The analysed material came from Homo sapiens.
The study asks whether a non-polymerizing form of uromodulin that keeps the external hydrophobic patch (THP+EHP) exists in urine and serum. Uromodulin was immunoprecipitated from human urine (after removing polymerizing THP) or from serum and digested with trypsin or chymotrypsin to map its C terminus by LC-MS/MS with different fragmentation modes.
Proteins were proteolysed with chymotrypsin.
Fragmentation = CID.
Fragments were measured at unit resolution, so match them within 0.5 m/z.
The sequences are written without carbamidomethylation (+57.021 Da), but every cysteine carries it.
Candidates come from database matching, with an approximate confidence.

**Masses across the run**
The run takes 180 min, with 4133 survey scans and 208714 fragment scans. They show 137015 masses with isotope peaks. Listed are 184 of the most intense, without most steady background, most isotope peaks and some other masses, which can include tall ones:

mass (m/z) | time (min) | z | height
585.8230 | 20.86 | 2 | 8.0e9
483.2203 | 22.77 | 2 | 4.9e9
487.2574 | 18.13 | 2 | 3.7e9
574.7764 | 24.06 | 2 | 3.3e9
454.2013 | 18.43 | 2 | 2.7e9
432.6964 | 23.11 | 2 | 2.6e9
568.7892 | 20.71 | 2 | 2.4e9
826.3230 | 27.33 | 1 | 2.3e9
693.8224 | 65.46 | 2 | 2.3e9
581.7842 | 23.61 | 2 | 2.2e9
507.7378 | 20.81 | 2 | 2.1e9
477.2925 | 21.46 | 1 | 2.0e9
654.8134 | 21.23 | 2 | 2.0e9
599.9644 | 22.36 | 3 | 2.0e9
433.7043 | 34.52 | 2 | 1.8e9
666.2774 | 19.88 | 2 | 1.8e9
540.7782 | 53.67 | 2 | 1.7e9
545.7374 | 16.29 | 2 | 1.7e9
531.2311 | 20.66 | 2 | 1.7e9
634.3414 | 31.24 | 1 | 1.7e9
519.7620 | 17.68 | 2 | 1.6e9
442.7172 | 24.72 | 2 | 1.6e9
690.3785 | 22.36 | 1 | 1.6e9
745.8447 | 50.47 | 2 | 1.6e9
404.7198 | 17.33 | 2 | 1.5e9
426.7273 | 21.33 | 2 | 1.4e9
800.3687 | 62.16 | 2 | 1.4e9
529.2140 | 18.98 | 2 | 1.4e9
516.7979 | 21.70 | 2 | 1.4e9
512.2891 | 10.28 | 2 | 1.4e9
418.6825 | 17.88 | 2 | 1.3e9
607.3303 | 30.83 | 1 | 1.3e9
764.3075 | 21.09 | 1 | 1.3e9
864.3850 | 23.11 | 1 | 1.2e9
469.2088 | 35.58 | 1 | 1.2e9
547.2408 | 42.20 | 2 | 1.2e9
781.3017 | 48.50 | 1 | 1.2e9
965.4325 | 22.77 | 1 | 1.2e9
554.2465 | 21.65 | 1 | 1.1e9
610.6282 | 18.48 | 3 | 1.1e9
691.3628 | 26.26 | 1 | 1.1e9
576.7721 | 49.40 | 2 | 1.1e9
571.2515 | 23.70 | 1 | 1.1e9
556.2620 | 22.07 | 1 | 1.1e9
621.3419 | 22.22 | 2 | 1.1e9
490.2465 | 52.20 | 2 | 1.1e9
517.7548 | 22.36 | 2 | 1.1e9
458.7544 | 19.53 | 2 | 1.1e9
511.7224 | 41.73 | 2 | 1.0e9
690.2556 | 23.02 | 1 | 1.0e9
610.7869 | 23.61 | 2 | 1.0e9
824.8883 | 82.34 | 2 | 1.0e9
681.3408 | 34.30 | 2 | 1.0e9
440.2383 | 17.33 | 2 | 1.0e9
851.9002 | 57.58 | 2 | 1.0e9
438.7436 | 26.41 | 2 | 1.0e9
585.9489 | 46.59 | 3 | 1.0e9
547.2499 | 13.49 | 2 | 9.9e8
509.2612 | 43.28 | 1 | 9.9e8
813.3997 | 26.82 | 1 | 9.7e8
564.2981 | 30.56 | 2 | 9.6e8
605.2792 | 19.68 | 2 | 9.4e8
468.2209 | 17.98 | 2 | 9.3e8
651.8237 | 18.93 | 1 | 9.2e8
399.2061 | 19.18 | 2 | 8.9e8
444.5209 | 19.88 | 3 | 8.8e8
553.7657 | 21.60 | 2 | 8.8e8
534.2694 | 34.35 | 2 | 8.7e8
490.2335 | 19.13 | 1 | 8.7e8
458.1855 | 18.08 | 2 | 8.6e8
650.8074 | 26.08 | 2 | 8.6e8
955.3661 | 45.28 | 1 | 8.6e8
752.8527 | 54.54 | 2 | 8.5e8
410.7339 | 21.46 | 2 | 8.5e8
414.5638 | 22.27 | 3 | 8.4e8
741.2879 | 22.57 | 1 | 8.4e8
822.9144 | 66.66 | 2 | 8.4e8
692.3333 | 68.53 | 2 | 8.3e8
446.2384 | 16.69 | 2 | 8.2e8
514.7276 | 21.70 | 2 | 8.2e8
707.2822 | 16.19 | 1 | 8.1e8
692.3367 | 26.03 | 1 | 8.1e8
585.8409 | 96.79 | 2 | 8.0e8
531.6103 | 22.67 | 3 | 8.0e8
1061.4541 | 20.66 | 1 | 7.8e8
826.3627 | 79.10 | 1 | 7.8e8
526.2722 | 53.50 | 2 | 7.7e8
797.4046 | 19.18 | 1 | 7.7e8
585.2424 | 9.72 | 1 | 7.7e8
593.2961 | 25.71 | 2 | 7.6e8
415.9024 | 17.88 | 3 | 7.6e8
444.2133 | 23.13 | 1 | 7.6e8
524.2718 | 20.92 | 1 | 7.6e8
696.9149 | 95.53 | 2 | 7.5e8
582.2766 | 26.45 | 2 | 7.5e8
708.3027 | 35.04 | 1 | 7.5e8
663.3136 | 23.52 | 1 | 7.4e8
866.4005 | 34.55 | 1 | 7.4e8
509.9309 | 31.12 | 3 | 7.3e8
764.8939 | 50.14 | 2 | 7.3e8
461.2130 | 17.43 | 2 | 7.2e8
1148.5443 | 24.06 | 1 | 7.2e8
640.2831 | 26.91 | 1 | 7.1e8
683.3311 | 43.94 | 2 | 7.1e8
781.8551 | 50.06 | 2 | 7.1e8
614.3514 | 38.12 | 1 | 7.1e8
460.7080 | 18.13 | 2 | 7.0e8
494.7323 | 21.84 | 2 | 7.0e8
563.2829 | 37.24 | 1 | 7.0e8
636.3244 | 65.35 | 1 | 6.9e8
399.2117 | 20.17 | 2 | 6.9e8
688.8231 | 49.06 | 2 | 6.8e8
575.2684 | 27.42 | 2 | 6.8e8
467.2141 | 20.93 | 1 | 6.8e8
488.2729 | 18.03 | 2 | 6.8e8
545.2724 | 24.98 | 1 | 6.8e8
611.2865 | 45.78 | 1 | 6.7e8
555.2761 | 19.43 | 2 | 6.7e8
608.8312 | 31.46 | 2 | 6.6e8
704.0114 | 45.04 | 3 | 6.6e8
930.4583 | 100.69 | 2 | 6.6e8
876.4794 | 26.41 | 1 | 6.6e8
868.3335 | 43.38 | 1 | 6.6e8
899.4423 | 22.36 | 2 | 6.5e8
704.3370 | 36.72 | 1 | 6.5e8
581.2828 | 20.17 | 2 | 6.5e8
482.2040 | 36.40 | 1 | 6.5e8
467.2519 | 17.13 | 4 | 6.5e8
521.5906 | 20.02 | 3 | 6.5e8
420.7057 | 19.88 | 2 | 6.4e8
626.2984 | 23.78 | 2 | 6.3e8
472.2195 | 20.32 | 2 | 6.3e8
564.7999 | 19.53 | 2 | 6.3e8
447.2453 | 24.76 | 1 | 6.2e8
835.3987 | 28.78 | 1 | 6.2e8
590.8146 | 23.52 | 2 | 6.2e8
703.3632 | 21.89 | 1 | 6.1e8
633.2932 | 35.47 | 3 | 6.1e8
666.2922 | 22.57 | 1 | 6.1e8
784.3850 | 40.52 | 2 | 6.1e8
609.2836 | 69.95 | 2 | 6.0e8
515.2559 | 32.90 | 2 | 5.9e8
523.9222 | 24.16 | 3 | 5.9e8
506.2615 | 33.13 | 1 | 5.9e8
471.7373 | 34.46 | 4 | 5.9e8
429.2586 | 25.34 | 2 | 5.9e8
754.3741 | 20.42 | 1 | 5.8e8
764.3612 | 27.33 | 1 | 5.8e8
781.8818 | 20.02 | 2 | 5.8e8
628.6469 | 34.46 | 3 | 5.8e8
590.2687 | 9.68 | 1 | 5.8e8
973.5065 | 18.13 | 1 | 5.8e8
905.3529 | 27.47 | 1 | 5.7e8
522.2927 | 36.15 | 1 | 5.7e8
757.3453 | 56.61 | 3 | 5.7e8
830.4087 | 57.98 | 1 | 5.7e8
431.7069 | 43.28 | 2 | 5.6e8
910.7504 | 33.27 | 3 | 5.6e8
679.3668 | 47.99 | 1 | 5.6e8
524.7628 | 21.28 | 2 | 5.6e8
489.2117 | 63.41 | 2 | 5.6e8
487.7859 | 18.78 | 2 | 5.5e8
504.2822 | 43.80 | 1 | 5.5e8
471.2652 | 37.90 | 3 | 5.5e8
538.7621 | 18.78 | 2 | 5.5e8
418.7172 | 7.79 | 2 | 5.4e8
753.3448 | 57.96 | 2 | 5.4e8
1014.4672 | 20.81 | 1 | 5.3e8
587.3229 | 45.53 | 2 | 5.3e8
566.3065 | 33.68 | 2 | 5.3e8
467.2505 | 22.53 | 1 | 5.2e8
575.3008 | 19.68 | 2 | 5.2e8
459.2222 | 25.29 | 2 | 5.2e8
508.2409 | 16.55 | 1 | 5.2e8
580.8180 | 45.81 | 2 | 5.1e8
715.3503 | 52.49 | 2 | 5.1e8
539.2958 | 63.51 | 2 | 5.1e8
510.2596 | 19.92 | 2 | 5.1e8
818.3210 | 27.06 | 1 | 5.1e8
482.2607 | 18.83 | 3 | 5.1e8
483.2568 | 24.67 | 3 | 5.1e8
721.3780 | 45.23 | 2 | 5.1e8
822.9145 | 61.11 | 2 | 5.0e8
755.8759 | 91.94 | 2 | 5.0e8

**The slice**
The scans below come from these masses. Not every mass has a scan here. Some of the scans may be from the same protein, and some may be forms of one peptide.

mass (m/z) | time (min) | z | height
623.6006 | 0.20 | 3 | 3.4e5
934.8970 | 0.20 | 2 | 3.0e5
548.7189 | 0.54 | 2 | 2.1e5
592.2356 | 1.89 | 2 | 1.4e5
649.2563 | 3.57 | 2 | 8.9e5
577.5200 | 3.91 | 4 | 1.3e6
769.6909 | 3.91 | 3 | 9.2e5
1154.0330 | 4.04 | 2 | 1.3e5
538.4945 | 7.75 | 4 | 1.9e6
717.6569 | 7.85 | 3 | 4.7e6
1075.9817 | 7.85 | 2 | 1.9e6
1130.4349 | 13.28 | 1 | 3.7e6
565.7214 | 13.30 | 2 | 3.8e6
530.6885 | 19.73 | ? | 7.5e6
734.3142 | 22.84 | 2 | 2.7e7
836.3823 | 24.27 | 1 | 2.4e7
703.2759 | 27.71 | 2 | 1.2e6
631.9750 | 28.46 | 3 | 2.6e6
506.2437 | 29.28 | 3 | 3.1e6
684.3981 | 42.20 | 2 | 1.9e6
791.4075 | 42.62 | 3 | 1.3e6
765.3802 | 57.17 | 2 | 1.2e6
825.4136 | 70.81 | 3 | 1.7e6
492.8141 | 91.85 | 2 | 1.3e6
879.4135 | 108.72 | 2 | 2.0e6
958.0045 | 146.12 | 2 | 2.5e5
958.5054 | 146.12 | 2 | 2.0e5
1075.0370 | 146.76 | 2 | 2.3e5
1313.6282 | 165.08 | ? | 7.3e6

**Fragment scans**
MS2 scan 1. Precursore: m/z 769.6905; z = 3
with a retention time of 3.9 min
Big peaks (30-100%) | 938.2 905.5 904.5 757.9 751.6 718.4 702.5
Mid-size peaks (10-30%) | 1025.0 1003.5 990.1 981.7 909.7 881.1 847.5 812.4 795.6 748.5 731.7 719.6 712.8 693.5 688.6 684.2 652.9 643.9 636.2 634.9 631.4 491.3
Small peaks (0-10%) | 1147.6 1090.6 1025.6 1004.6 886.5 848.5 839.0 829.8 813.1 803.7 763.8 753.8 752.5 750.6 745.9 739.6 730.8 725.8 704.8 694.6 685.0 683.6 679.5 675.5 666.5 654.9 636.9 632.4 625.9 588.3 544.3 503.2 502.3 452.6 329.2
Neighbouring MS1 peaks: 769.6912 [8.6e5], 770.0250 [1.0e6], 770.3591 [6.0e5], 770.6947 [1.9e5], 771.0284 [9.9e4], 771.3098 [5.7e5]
Candidate sequences: {"GGGSSSGGHKSSSSGSVGESSSKGPR": 0.99}
Explained peaks: 329.2 y3, 502.3 y10++, 544.3 y5, 631.4 y6, 632.4 y6 isotope, 643.9 b16-H2O++, 652.9 b16++, 679.5 b24+++, 684.2 b9, 693.5 b17-H2O++, 702.5 b17++, 712.8 y23+++, 718.4 y7, 719.6 y7 isotope, 730.8 b18++, 731.7 y24+++, 739.6 y16-H2O++, 748.5 y16++, 763.8 parent-H2O+++, 795.6 b19++, 812.4 b10 or y17++, 839.0 b20++, 847.5 y8, 848.5 y8 isotope, 881.1 y18++, 886.5 y9-H2O, 904.5 y9, 905.5 y9 isotope, 909.7 y19++, 938.2 y20++, 981.7 y21++, 990.1 b23++, 1003.5 y10, 1004.6 y10 isotope, 1025.0 y22++, 1090.6 y11, 1147.6 y12

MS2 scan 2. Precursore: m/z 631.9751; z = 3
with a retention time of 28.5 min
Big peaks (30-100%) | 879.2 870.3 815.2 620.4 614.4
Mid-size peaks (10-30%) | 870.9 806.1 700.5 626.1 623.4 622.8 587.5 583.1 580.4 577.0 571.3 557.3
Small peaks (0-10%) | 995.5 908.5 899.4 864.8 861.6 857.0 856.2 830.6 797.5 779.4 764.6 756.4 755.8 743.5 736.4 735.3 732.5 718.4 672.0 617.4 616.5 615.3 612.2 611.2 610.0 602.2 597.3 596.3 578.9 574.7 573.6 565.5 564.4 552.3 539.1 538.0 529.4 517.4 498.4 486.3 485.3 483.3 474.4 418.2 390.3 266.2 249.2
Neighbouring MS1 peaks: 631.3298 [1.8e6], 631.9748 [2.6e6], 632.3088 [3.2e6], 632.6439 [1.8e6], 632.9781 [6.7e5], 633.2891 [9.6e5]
Candidate sequences: {"HQTQGPSYSESKRLEF": 0.99}
Explained peaks: 266.2 b2, 498.4 y8++, 552.3 b5, 564.4 y4, 577.0 b15+++, 614.4 y10-H2O++, 623.4 y10++, 626.1 parent-H2O+++, 672.0 y11++, 700.5 y12++, 718.4 b7-H2O, 736.4 b7, 764.6 y13++, 779.4 y6, 806.1 y14-H2O++, 815.2 y14++, 879.2 y15++, 899.4 b8, 908.5 y7, 995.5 y8

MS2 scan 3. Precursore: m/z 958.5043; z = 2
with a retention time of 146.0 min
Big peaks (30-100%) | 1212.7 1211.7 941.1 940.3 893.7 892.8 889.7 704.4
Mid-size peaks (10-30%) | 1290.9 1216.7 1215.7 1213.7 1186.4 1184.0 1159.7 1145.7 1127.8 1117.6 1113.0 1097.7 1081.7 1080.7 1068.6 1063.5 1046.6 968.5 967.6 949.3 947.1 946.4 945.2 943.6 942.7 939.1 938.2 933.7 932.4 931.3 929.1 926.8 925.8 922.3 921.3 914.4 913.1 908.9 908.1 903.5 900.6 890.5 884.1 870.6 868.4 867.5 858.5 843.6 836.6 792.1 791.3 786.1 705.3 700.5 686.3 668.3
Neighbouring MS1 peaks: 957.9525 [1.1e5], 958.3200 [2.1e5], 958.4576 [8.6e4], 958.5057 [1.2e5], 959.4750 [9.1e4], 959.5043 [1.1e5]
Candidate sequences: none found

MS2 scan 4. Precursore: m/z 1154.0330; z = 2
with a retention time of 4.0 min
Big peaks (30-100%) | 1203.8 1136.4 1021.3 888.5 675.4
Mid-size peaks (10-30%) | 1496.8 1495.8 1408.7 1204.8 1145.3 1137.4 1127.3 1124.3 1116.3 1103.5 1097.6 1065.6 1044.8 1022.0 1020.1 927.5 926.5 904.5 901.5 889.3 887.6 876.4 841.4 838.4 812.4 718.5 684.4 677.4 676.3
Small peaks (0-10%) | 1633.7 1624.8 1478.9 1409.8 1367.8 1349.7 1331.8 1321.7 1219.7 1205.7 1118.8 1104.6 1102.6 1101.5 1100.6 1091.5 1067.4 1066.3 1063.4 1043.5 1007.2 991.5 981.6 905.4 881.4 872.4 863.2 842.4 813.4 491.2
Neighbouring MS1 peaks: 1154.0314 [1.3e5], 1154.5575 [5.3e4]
The same neutral mass as scan 1, in a different charge state and at about the same time. The peaks in common include that scan's b9, y7 and y9.
Candidate sequences: {"GGGSSSGGHKSSSSGSVGESSSKGPR": 0.90}
Explained peaks: 684.4 b9, 718.5 y7, 812.4 b10, 813.4 b10 isotope, 881.4 b11-H2O, 904.5 y9, 905.4 y9 isotope, 1145.3 parent-H2O++, 1321.7 y14, 1408.7 y15, 1409.8 y15 isotope, 1495.8 y16, 1496.8 y16 isotope

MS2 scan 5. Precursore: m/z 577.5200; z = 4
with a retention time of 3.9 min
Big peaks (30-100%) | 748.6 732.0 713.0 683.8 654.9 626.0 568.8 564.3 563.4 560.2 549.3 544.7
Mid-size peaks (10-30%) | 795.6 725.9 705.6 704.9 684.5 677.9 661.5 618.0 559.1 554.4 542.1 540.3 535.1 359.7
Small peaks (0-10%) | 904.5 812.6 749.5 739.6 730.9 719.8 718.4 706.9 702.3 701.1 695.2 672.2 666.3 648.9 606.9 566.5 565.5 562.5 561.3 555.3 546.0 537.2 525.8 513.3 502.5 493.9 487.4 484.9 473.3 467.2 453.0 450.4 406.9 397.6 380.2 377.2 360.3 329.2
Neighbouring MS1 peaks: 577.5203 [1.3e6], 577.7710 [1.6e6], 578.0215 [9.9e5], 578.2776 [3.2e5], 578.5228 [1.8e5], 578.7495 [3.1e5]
Same neutral mass as scan 1, in a different charge state and at about the same time. The peaks in common include that scan's b9, y3, y5, y16++, y23+++ and y24+++.
Candidate sequences: {"GGGSSSGGHKSSSSGSVGESSSKGPR": 0.99}
Explained peaks: 329.2 y3, 406.9 b10++ or b15+++, 450.4 b11++, 453.0 y9++, 544.7 y5, 546.0 y11++, 606.9 y19+++, 618.0 y13++ or b22+++, 626.0 y20+++, 654.9 y21+++, 661.5 y14++, 683.8 y22+++, 684.5 b9, 704.9 y15++, 713.0 y23+++, 732.0 y24+++, 748.6 y16++, 795.6 b19++ or b10-NH3

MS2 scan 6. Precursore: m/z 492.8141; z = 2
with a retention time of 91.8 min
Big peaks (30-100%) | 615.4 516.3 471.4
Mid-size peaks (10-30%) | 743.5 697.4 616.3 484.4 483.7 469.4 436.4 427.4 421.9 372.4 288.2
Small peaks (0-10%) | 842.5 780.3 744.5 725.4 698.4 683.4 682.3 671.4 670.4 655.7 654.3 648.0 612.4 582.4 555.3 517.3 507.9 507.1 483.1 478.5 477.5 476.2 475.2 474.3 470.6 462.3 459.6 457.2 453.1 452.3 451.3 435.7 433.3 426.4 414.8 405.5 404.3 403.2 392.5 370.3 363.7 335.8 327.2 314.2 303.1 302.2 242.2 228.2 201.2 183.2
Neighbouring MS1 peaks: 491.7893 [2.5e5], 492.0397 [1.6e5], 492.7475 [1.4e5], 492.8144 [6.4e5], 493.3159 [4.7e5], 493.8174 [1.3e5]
Candidate sequences: {"IQKVIDRL": 0.99}
Explained peaks: 242.2 b2, 288.2 y2, 370.3 b3, 372.4 y6++, 403.2 y3, 404.3 y3 isotope, 427.4 b7++ or y7-H2O++, 436.4 y7++, 451.3 b4-H2O, 452.3 b4-NH3, 469.4 b4, 483.7 parent-H2O++, 516.3 y4, 517.3 y4 isotope, 582.4 b5, 615.4 y5, 616.3 y5 isotope, 697.4 b6, 698.4 b6 isotope, 743.5 y6, 744.5 y6 isotope

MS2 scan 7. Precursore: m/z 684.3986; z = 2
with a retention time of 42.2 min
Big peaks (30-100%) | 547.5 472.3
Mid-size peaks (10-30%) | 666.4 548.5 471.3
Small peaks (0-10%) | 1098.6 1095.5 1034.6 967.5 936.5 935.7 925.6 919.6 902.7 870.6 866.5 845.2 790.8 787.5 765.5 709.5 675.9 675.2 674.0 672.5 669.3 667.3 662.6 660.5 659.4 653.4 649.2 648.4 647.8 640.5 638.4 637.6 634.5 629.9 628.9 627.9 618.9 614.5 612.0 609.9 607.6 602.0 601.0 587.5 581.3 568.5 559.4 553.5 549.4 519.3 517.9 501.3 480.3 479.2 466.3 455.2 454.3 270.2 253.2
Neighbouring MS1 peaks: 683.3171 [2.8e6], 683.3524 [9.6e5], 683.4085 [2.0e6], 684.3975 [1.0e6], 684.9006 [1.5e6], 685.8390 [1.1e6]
Candidate sequences: {"IRPVDKPIN(+0.98)TTL": 0.98}
Explained peaks: 253.2 b2-NH3, 270.2 b2, 581.3 b5, 627.9 y11++, 659.4 y6, 709.5 b6, 787.5 y7, 919.6 b8, 1034.6 b9, 1098.6 y10

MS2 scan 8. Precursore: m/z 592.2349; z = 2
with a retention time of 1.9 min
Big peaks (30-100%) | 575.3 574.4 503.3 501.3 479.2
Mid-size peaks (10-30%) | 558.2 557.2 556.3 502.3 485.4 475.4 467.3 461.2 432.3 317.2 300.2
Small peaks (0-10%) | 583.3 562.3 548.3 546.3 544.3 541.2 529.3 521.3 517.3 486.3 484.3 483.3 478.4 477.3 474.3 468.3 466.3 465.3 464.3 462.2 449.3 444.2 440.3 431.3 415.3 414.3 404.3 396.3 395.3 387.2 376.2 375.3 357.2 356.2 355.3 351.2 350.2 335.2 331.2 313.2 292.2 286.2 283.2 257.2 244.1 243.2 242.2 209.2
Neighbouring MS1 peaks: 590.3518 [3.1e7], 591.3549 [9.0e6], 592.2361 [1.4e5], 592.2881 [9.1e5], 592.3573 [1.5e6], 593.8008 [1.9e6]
Candidate sequences: {"SSSGGHGGSSSGGY": 0.25}
Explained peaks: 376.2 b5, 485.4 a6, 583.3 parent-H2O++

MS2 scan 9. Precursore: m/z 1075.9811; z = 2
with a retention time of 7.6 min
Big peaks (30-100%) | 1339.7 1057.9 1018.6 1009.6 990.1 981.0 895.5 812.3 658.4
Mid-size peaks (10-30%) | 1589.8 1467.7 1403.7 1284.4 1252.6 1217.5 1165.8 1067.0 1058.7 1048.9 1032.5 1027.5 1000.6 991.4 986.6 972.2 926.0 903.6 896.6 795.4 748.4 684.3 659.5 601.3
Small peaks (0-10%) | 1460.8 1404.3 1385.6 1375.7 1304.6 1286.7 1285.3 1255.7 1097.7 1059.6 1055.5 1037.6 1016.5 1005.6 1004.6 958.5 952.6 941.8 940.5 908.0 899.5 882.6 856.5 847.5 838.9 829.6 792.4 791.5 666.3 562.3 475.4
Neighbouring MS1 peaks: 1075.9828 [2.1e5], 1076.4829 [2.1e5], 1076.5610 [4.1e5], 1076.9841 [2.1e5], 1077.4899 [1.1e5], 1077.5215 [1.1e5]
Relative to scan 1, this peptide measures about 156.10 Da lighter. The peaks in common include that scan's b9, b20++ and b23++. Moved by the same mass: scan 1's y6 to 475.4 (y5 here), y7 to 562.3 (y6 here), y9 to 748.4 (y8 here), y10 to 847.5 (y9 here), y12 to 991.4 (y11 here).
Candidate sequences: {"GGGSSSGGHKSSSSGSVGESSSKGP": 0.99}
Explained peaks: 475.4 y5, 562.3 y6, 666.3 b9-H2O, 684.3 b9, 748.4 y8, 795.4 b10-NH3, 812.3 b10, 838.9 b20++, 847.5 y9, 899.5 b11, 903.6 y20++, 926.0 b22++, 958.5 a12, 986.6 b12, 990.1 b23++, 991.4 y11, 1018.6 b24++, 1055.5 b13-H2O, 1067.0 parent-H2O++, 1217.5 b15, 1252.6 y14, 1286.7 b16-H2O, 1304.6 b16, 1339.7 y15, 1375.7 a17, 1385.6 b17-H2O, 1403.7 b17, 1460.8 b18, 1467.7 y16, 1589.8 b19

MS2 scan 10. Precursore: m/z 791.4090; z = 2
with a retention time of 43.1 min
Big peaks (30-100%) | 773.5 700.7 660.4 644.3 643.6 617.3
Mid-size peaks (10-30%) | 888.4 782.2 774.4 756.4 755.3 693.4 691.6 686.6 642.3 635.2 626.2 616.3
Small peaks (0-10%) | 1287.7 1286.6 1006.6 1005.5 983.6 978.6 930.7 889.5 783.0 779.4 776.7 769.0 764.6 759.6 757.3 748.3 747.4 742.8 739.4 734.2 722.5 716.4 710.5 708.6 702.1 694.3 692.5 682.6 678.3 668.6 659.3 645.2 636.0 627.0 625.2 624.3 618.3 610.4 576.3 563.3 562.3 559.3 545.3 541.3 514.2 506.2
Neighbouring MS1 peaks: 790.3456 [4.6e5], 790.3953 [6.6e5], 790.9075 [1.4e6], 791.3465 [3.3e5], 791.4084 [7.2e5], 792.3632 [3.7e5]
Candidate sequences: {"YQQRPGSAPTTVIY with an M+1 precursor": 0.85}
Explained peaks: 559.3 b4-NH3, 576.3 b4, 644.3 b12++, 693.4 y6, 694.3 y6 isotope, 700.7 b13++ or y13-H2O++, 782.2 parent-H2O++, 888.4 b8, 889.5 b8 isotope, 1005.5 y10, 1006.6 y10 isotope, 1286.6 b12, 1287.7 b12 isotope

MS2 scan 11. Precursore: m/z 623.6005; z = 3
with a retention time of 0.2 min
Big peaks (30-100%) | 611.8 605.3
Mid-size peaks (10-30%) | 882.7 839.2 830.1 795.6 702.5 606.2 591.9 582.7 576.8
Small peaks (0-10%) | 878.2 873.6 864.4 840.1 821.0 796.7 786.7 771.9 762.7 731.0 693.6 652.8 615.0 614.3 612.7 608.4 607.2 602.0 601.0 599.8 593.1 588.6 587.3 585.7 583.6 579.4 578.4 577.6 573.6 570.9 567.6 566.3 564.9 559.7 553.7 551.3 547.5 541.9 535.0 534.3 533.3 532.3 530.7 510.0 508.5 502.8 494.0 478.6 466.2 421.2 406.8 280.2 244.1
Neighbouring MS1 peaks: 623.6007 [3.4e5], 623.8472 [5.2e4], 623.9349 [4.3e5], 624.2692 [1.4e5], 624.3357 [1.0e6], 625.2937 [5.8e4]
Against scan 1, this peptide measures about 438.27 Da lighter. Recurring here: scan 1's b17++, b18++, b19++ and b20++. Shifted by that mass: scan 1's y9 to 466.2 (y5 here).
Candidate sequences: {"GGGSSSGGHKSSSSGSVGESSS": 0.99}
Explained peaks: 466.2 y5, 702.5 b17++, 731.0 b18++, 795.6 b19++, 830.1 b20-H2O++, 839.2 b20++, 882.7 b21++

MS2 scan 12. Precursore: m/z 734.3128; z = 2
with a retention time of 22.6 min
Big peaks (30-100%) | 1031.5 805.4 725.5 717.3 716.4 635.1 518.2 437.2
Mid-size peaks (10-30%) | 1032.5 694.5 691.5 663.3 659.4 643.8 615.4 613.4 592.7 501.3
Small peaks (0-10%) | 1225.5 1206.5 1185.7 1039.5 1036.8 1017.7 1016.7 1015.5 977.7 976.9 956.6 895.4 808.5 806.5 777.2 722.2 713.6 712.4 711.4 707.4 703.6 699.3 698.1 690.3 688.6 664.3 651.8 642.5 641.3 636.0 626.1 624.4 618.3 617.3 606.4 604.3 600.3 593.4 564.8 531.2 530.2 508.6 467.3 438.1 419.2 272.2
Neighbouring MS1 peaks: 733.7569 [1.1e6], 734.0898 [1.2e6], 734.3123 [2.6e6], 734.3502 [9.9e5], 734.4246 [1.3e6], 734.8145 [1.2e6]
Candidate sequences: {"TCDARSNPEPTGY": 0.99}
Explained peaks: 419.2 y4-H2O, 437.2 y4, 438.1 y4 isotope, 604.3 b5, 615.4 b11++, 643.8 b12++, 663.3 y6, 664.3 y6 isotope, 691.5 b6, 725.5 parent-H2O++, 805.4 b7, 806.5 b7 isotope, 1031.5 b9, 1032.5 b9 isotope, 1206.5 y11

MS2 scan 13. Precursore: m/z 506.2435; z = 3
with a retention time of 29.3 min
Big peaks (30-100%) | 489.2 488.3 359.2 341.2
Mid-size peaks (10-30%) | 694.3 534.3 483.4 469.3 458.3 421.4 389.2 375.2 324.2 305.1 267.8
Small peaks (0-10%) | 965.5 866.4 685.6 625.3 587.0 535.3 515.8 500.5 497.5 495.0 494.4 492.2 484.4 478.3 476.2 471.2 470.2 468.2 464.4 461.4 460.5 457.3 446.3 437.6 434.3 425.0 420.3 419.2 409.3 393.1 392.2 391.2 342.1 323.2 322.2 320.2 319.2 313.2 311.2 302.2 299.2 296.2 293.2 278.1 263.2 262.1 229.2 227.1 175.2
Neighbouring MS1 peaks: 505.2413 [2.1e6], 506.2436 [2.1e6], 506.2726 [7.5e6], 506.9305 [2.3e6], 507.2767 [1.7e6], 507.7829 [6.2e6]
Candidate sequences: {"EDNQRPSGVPDRF": 0.99}
Explained peaks: 227.1 b2-H2O, 267.8 y4++, 305.1 y2-NH3, 341.2 b3-H2O, 359.2 b3, 389.2 y7++, 469.3 b4-H2O, 483.4 b9-H2O++, 515.8 y9++, 534.3 y4, 535.3 y4 isotope, 625.3 b5-H2O, 685.6 y12-H2O++, 694.3 y12++

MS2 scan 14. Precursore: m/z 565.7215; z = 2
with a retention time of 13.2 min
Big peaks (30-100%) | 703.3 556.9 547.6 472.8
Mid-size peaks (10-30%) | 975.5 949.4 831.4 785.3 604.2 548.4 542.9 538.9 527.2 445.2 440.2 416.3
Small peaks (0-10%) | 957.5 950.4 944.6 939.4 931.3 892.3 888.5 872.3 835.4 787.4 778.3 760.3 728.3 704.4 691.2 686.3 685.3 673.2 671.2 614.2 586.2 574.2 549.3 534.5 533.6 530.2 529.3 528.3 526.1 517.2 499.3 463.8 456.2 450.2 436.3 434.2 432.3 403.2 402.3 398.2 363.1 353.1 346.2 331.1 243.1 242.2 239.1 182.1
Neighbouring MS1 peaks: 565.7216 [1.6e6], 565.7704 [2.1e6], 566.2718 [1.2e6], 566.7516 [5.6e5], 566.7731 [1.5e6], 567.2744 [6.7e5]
Candidate sequences: {"GGGSSGGGSSSGGGY": 0.99}
Explained peaks: 182.1 y1, 239.1 y2, 346.2 b5, 353.1 y4, 440.2 y5, 517.2 b8, 527.2 y6, 528.3 y6 isotope, 556.9 parent-H2O++, 586.2 b9-H2O, 604.2 b9, 614.2 y7, 671.2 y8, 673.2 b10-H2O, 691.2 b10, 728.3 y9, 760.3 b11-H2O, 778.3 b11, 785.3 y10, 835.4 b12, 872.3 y11, 892.3 b13, 931.3 b14-H2O, 949.4 b14, 950.4 b14 isotope

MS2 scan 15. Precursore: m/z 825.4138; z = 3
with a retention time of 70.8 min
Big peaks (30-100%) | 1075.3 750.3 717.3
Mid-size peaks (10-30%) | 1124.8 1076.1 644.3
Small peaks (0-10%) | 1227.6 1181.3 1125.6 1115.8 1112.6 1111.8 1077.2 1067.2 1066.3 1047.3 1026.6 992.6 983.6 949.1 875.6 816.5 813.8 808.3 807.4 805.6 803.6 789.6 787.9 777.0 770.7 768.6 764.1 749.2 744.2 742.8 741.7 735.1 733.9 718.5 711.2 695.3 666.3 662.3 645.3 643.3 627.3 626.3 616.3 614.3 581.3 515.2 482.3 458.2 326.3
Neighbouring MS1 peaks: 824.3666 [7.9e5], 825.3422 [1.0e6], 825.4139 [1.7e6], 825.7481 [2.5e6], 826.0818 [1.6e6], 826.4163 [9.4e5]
Candidate sequences: {"ILVPSSQ(+0.98)VDGKNVTCKVEHESF": 0.35, "ILVPSSQVDGKN(+0.98)VTCKVEHESF": 0.20}
The site of the modification is ambiguous.
Explained peaks, taking the likeliest candidate: 717.3 y19+++, 741.7 b20+++, 750.3 y20+++, 770.7 b21+++, 787.9 y21+++, 807.4 b8-H2O, 816.5 y14-H2O++, 1075.3 y19++, 1124.8 y20++

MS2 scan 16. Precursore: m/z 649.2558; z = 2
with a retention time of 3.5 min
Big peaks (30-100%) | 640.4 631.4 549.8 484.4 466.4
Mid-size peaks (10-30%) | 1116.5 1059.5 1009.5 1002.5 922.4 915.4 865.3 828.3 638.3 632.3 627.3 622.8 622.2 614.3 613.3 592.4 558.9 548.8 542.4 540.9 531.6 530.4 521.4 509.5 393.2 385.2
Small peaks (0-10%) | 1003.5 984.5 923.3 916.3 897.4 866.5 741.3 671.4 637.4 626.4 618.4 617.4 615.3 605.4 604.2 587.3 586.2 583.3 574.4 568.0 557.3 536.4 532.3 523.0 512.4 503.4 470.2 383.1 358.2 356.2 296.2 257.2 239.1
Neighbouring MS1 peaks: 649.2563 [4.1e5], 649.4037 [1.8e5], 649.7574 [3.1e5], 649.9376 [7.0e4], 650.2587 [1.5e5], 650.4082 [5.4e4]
Candidate sequences: {"GGSSSGGHGGSSSGGY": 0.99}
Explained peaks: 239.1 y2, 296.2 y3, 358.2 b5-H2O, 383.1 y4, 470.2 y5, 530.4 b14++, 548.8 y13++, 549.8 b15-H2O++, 557.3 y6, 558.9 b15++, 583.3 y14-H2O++, 592.4 y14++, 614.3 y7, 615.3 y7 isotope, 627.3 b8, 640.4 parent-H2O++, 671.4 y8, 741.3 b10, 828.3 b11, 865.3 y10, 866.5 y10 isotope, 897.4 b12-H2O, 915.4 b12, 916.3 b12 isotope, 922.4 y11, 923.3 y11 isotope, 984.5 b13-H2O, 1002.5 b13, 1003.5 b13 isotope, 1009.5 y12, 1059.5 b14, 1116.5 b15

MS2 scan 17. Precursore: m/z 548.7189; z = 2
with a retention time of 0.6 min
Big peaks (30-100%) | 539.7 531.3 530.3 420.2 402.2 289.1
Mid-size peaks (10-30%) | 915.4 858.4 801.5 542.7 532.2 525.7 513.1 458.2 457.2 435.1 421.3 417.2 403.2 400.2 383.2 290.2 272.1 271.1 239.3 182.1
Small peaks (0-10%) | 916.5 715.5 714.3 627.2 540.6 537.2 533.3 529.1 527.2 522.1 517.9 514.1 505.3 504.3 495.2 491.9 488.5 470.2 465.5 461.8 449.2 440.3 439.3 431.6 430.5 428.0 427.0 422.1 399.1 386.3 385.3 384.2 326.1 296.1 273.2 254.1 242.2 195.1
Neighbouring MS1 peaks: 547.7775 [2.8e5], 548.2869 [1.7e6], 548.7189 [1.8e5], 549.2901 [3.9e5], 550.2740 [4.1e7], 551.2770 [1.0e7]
Against scan 16, this peptide measures about 201.07 Da lighter. Shared peaks include that scan's y2, y3, y4 and y5. Shifted by that mass: that scan's b12 to 714.3 (b9 here), b14 to 858.4 (b11 here), b15 to 915.4 (b12 here).
Candidate sequences: {"SSGGHGGSSSGGY": 0.99}
Explained peaks: 182.1 y1, 239.3 y2, 271.1 b4-H2O, 272.1 b4-NH3, 289.1 b4, 296.1 y3, 383.2 y4, 384.2 y4 isotope, 461.8 y11++, 470.2 y5, 505.3 y12++, 539.7 parent-H2O++, 714.3 b9, 858.4 b11, 915.4 b12, 916.5 b12 isotope

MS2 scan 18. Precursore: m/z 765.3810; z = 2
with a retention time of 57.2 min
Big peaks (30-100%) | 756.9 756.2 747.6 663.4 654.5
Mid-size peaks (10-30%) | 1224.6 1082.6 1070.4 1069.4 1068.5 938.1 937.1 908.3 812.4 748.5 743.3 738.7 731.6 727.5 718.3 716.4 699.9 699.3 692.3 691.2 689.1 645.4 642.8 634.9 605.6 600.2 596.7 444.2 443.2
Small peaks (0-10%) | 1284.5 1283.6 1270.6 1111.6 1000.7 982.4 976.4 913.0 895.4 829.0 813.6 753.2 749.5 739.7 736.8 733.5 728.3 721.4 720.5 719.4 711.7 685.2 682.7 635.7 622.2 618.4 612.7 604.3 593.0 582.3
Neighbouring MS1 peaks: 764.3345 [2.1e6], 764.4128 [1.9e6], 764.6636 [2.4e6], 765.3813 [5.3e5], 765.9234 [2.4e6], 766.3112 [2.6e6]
Candidate sequences: {"CVSTGGRPPAQITW": 0.99}
Explained peaks: 600.2 y5-H2O, 618.4 y5, 654.5 b13-H2O++, 663.4 b13++, 718.3 b7, 719.4 b7 isotope, 756.2 parent-H2O++, 812.4 y7, 813.6 y7 isotope, 895.4 b9-NH3, 1082.6 y10, 1111.6 b11, 1224.6 b12, 1270.6 y12

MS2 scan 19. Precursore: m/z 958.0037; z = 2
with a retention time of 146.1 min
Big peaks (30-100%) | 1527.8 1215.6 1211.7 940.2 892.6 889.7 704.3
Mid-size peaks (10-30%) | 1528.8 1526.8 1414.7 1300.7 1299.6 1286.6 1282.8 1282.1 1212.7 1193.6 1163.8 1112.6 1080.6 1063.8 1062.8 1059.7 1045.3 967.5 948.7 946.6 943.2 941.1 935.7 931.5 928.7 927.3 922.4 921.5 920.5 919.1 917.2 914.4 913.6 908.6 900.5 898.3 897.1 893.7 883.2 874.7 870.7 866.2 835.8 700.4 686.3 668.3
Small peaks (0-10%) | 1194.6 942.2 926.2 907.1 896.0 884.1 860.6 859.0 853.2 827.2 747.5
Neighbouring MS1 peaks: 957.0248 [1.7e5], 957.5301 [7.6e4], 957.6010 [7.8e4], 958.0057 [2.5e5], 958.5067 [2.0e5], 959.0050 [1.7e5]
Candidate sequences: {"STTM(+15.99)GPLPPFAVAQGAQLL": 0.90}
Explained peaks: 686.3 b7-H2O, 700.4 y7, 704.3 b7, 1211.7 y12, 1212.7 y12 isotope, 1215.6 b12, 1286.6 b13, 1414.7 b14

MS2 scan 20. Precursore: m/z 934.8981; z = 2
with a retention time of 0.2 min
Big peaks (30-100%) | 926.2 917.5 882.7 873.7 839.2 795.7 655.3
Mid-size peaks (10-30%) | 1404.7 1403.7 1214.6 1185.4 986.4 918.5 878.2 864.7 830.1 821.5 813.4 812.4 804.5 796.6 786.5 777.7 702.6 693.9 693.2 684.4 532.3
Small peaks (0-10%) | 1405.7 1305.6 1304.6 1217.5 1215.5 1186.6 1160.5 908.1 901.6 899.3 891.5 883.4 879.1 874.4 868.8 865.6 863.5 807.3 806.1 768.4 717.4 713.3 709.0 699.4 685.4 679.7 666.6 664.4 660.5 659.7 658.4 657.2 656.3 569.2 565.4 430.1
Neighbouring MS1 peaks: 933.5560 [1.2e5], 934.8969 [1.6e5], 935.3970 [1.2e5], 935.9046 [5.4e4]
The same neutral mass as scan 11, at another charge and at about the same time. Shared peaks include scan 11's b17++, b19++, b20++ and b21++.
Candidate sequences: {"GGGSSSGGHKSSSSGSVGESSS": 0.99}
Explained peaks: 565.4 y6, 684.4 b9, 685.4 b9 isotope, 702.6 b17++, 795.7 b19++, 806.1 y18++, 812.4 b10, 813.4 b10 isotope, 839.2 b20++, 878.2 y20++, 882.7 b21++, 899.3 b11, 926.2 parent-H2O++, 986.4 b12, 1160.5 b14, 1185.4 y13, 1186.6 y13 isotope, 1217.5 b15, 1403.7 b17, 1404.7 b17 isotope

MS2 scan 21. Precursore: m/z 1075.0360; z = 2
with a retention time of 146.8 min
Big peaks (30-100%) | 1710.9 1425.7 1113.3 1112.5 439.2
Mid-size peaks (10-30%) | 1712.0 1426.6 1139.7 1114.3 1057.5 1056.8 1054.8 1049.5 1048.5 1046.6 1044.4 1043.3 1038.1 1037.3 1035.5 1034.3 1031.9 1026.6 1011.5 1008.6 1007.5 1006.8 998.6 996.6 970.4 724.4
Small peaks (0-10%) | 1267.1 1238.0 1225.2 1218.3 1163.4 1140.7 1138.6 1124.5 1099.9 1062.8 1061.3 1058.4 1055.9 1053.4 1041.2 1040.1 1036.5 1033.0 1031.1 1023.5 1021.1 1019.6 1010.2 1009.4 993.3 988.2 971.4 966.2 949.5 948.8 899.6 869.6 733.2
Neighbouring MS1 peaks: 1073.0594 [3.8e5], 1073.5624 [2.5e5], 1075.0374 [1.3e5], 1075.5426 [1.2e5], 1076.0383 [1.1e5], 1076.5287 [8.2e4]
Candidate sequences: {"VQAPTQVPGFLGDSVTLPCY": 0.60}
Explained peaks: 439.2 y3, 724.4 b7, 1007.5 b10-H2O, 1011.5 y9, 1124.5 y10, 1138.6 b11, 1425.7 y13, 1426.6 y13 isotope, 1710.9 b17, 1712.0 b17 isotope

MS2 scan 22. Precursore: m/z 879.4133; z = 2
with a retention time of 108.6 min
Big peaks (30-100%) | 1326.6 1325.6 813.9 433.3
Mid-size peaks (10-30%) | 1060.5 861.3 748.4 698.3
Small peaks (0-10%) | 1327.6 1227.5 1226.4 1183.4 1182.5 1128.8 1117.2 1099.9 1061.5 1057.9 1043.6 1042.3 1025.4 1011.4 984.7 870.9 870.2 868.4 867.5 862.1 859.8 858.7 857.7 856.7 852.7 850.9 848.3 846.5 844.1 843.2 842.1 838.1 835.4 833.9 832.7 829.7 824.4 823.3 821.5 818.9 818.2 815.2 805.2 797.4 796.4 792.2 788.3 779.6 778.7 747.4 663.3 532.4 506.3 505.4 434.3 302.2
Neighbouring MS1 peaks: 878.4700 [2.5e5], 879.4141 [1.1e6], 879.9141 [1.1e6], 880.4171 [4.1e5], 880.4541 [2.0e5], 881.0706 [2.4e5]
Candidate sequences: {"HSDLGGMPN(+0.98)TSQVPGFL": 0.80}
Explained peaks: 433.3 y4, 434.3 y4 isotope, 532.4 y5, 698.3 b7, 747.4 y7, 813.9 b16++, 1011.4 b10, 1060.5 y10, 1061.5 y10 isotope, 1226.4 b12, 1227.5 b12 isotope, 1325.6 b13, 1326.6 b13 isotope

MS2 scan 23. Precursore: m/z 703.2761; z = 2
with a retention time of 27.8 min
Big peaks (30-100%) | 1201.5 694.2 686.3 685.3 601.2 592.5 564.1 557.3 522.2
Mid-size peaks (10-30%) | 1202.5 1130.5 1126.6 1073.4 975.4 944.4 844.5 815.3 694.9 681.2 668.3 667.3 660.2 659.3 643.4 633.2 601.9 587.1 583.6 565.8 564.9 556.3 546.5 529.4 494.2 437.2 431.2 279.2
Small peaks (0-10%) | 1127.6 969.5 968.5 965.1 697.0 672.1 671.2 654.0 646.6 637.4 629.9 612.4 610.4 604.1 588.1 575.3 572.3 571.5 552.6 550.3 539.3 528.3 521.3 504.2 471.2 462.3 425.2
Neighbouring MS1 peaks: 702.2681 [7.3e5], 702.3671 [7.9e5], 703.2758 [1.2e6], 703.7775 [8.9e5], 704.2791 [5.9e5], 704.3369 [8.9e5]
Candidate sequences: {"CRNPDGDEEGAW": 0.99}
Explained peaks: 431.2 b3, 462.3 y4, 528.3 b4, 601.2 b11++, 643.4 b5, 694.2 parent-H2O++, 815.3 b7, 944.4 b8, 975.4 y9, 1073.4 b9, 1130.5 b10, 1201.5 b11, 1202.5 b11 isotope

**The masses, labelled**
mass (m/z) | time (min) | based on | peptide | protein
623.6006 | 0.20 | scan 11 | GGGSSSGGHKSSSSGSVGESSS | KRT10 (or a close relative), a contaminant
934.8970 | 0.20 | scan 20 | GGGSSSGGHKSSSSGSVGESSS | KRT10 (or a close relative), a contaminant
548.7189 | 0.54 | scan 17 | SSGGHGGSSSGGY | KRT10 (or a close relative), a contaminant
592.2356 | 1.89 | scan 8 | SSSGGHGGSSSGGY (only a guess) | KRT10 (or a close relative), a contaminant, if the peptide is right
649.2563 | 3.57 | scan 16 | GGSSSGGHGGSSSGGY | KRT10 (or a close relative), a contaminant
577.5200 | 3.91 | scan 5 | GGGSSSGGHKSSSSGSVGESSSKGPR | KRT10 (or a close relative), a contaminant
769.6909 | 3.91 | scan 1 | GGGSSSGGHKSSSSGSVGESSSKGPR | KRT10 (or a close relative), a contaminant
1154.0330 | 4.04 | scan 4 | GGGSSSGGHKSSSSGSVGESSSKGPR | KRT10 (or a close relative), a contaminant
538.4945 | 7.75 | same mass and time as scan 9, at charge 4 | GGGSSSGGHKSSSSGSVGESSSKGP | KRT10 (or a close relative), a contaminant
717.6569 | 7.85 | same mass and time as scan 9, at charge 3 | GGGSSSGGHKSSSSGSVGESSSKGP | KRT10 (or a close relative), a contaminant
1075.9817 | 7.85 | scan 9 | GGGSSSGGHKSSSSGSVGESSSKGP | KRT10 (or a close relative), a contaminant
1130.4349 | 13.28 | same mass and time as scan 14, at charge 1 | GGGSSGGGSSSGGGY | KRT10 (or a close relative), a contaminant
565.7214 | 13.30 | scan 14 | GGGSSGGGSSSGGGY | KRT10 (or a close relative), a contaminant
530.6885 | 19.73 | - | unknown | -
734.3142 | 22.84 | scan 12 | TCDARSNPEPTGY | PVR
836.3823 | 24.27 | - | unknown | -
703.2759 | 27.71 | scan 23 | CRNPDGDEEGAW | F2 of Bos taurus, a contaminant
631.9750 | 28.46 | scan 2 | HQTQGPSYSESKRLEF | PVR
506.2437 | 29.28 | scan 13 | EDNQRPSGVPDRF | IGLV6-57
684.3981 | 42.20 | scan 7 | IRPVDKPIN(+0.98)TTL | PVR
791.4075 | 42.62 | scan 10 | YQQRPGSAPTTVIY with an M+1 precursor | IGLV6-57
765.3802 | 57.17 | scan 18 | CVSTGGRPPAQITW | PVR
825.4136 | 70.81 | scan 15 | ILVPSSQ(+0.98)VDGKNVTCKVEHESF (only a guess) | PVR, if the peptide is right
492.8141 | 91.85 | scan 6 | IQKVIDRL | F2 of Bos taurus, a contaminant
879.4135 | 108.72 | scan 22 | HSDLGGMPN(+0.98)TSQVPGFL (uncertain) | PVR, if the peptide is right
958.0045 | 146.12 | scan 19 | STTM(+15.99)GPLPPFAVAQGAQLL | PVR
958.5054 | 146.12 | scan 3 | unknown | -
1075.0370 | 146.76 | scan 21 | VQAPTQVPGFLGDSVTLPCY (uncertain) | PVR, if the peptide is right
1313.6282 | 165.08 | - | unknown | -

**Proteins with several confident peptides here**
- Scans 1, 4, 5, 9, 11, 14, 16, 17 and 20: 6 peptides of Keratin, type I cytoskeletal 10 (KRT10, P13645), a common contaminant. These scans cover residues 515-530 and 543-583 of its 584 residues. Scan 8 may belong here too.
- Scans 2, 7, 12, 18 and 19: 5 peptides of Poliovirus receptor (PVR, P15151). These scans cover residues 79-94, 166-179, 265-277 and 280-310 of its 417 residues. Scans 15, 21 and 22 may belong here too.
- Scans 6 and 23: 2 peptides of Prothrombin (F2, P00735, Bos taurus), a common contaminant. These scans cover residues 263-274 and 616-623 of its 625 residues.
- Scans 10 and 13: 2 peptides of Immunoglobulin lambda variable 6-57 (IGLV6-57, P01721). These scans cover residues 56-82 of its 117 residues.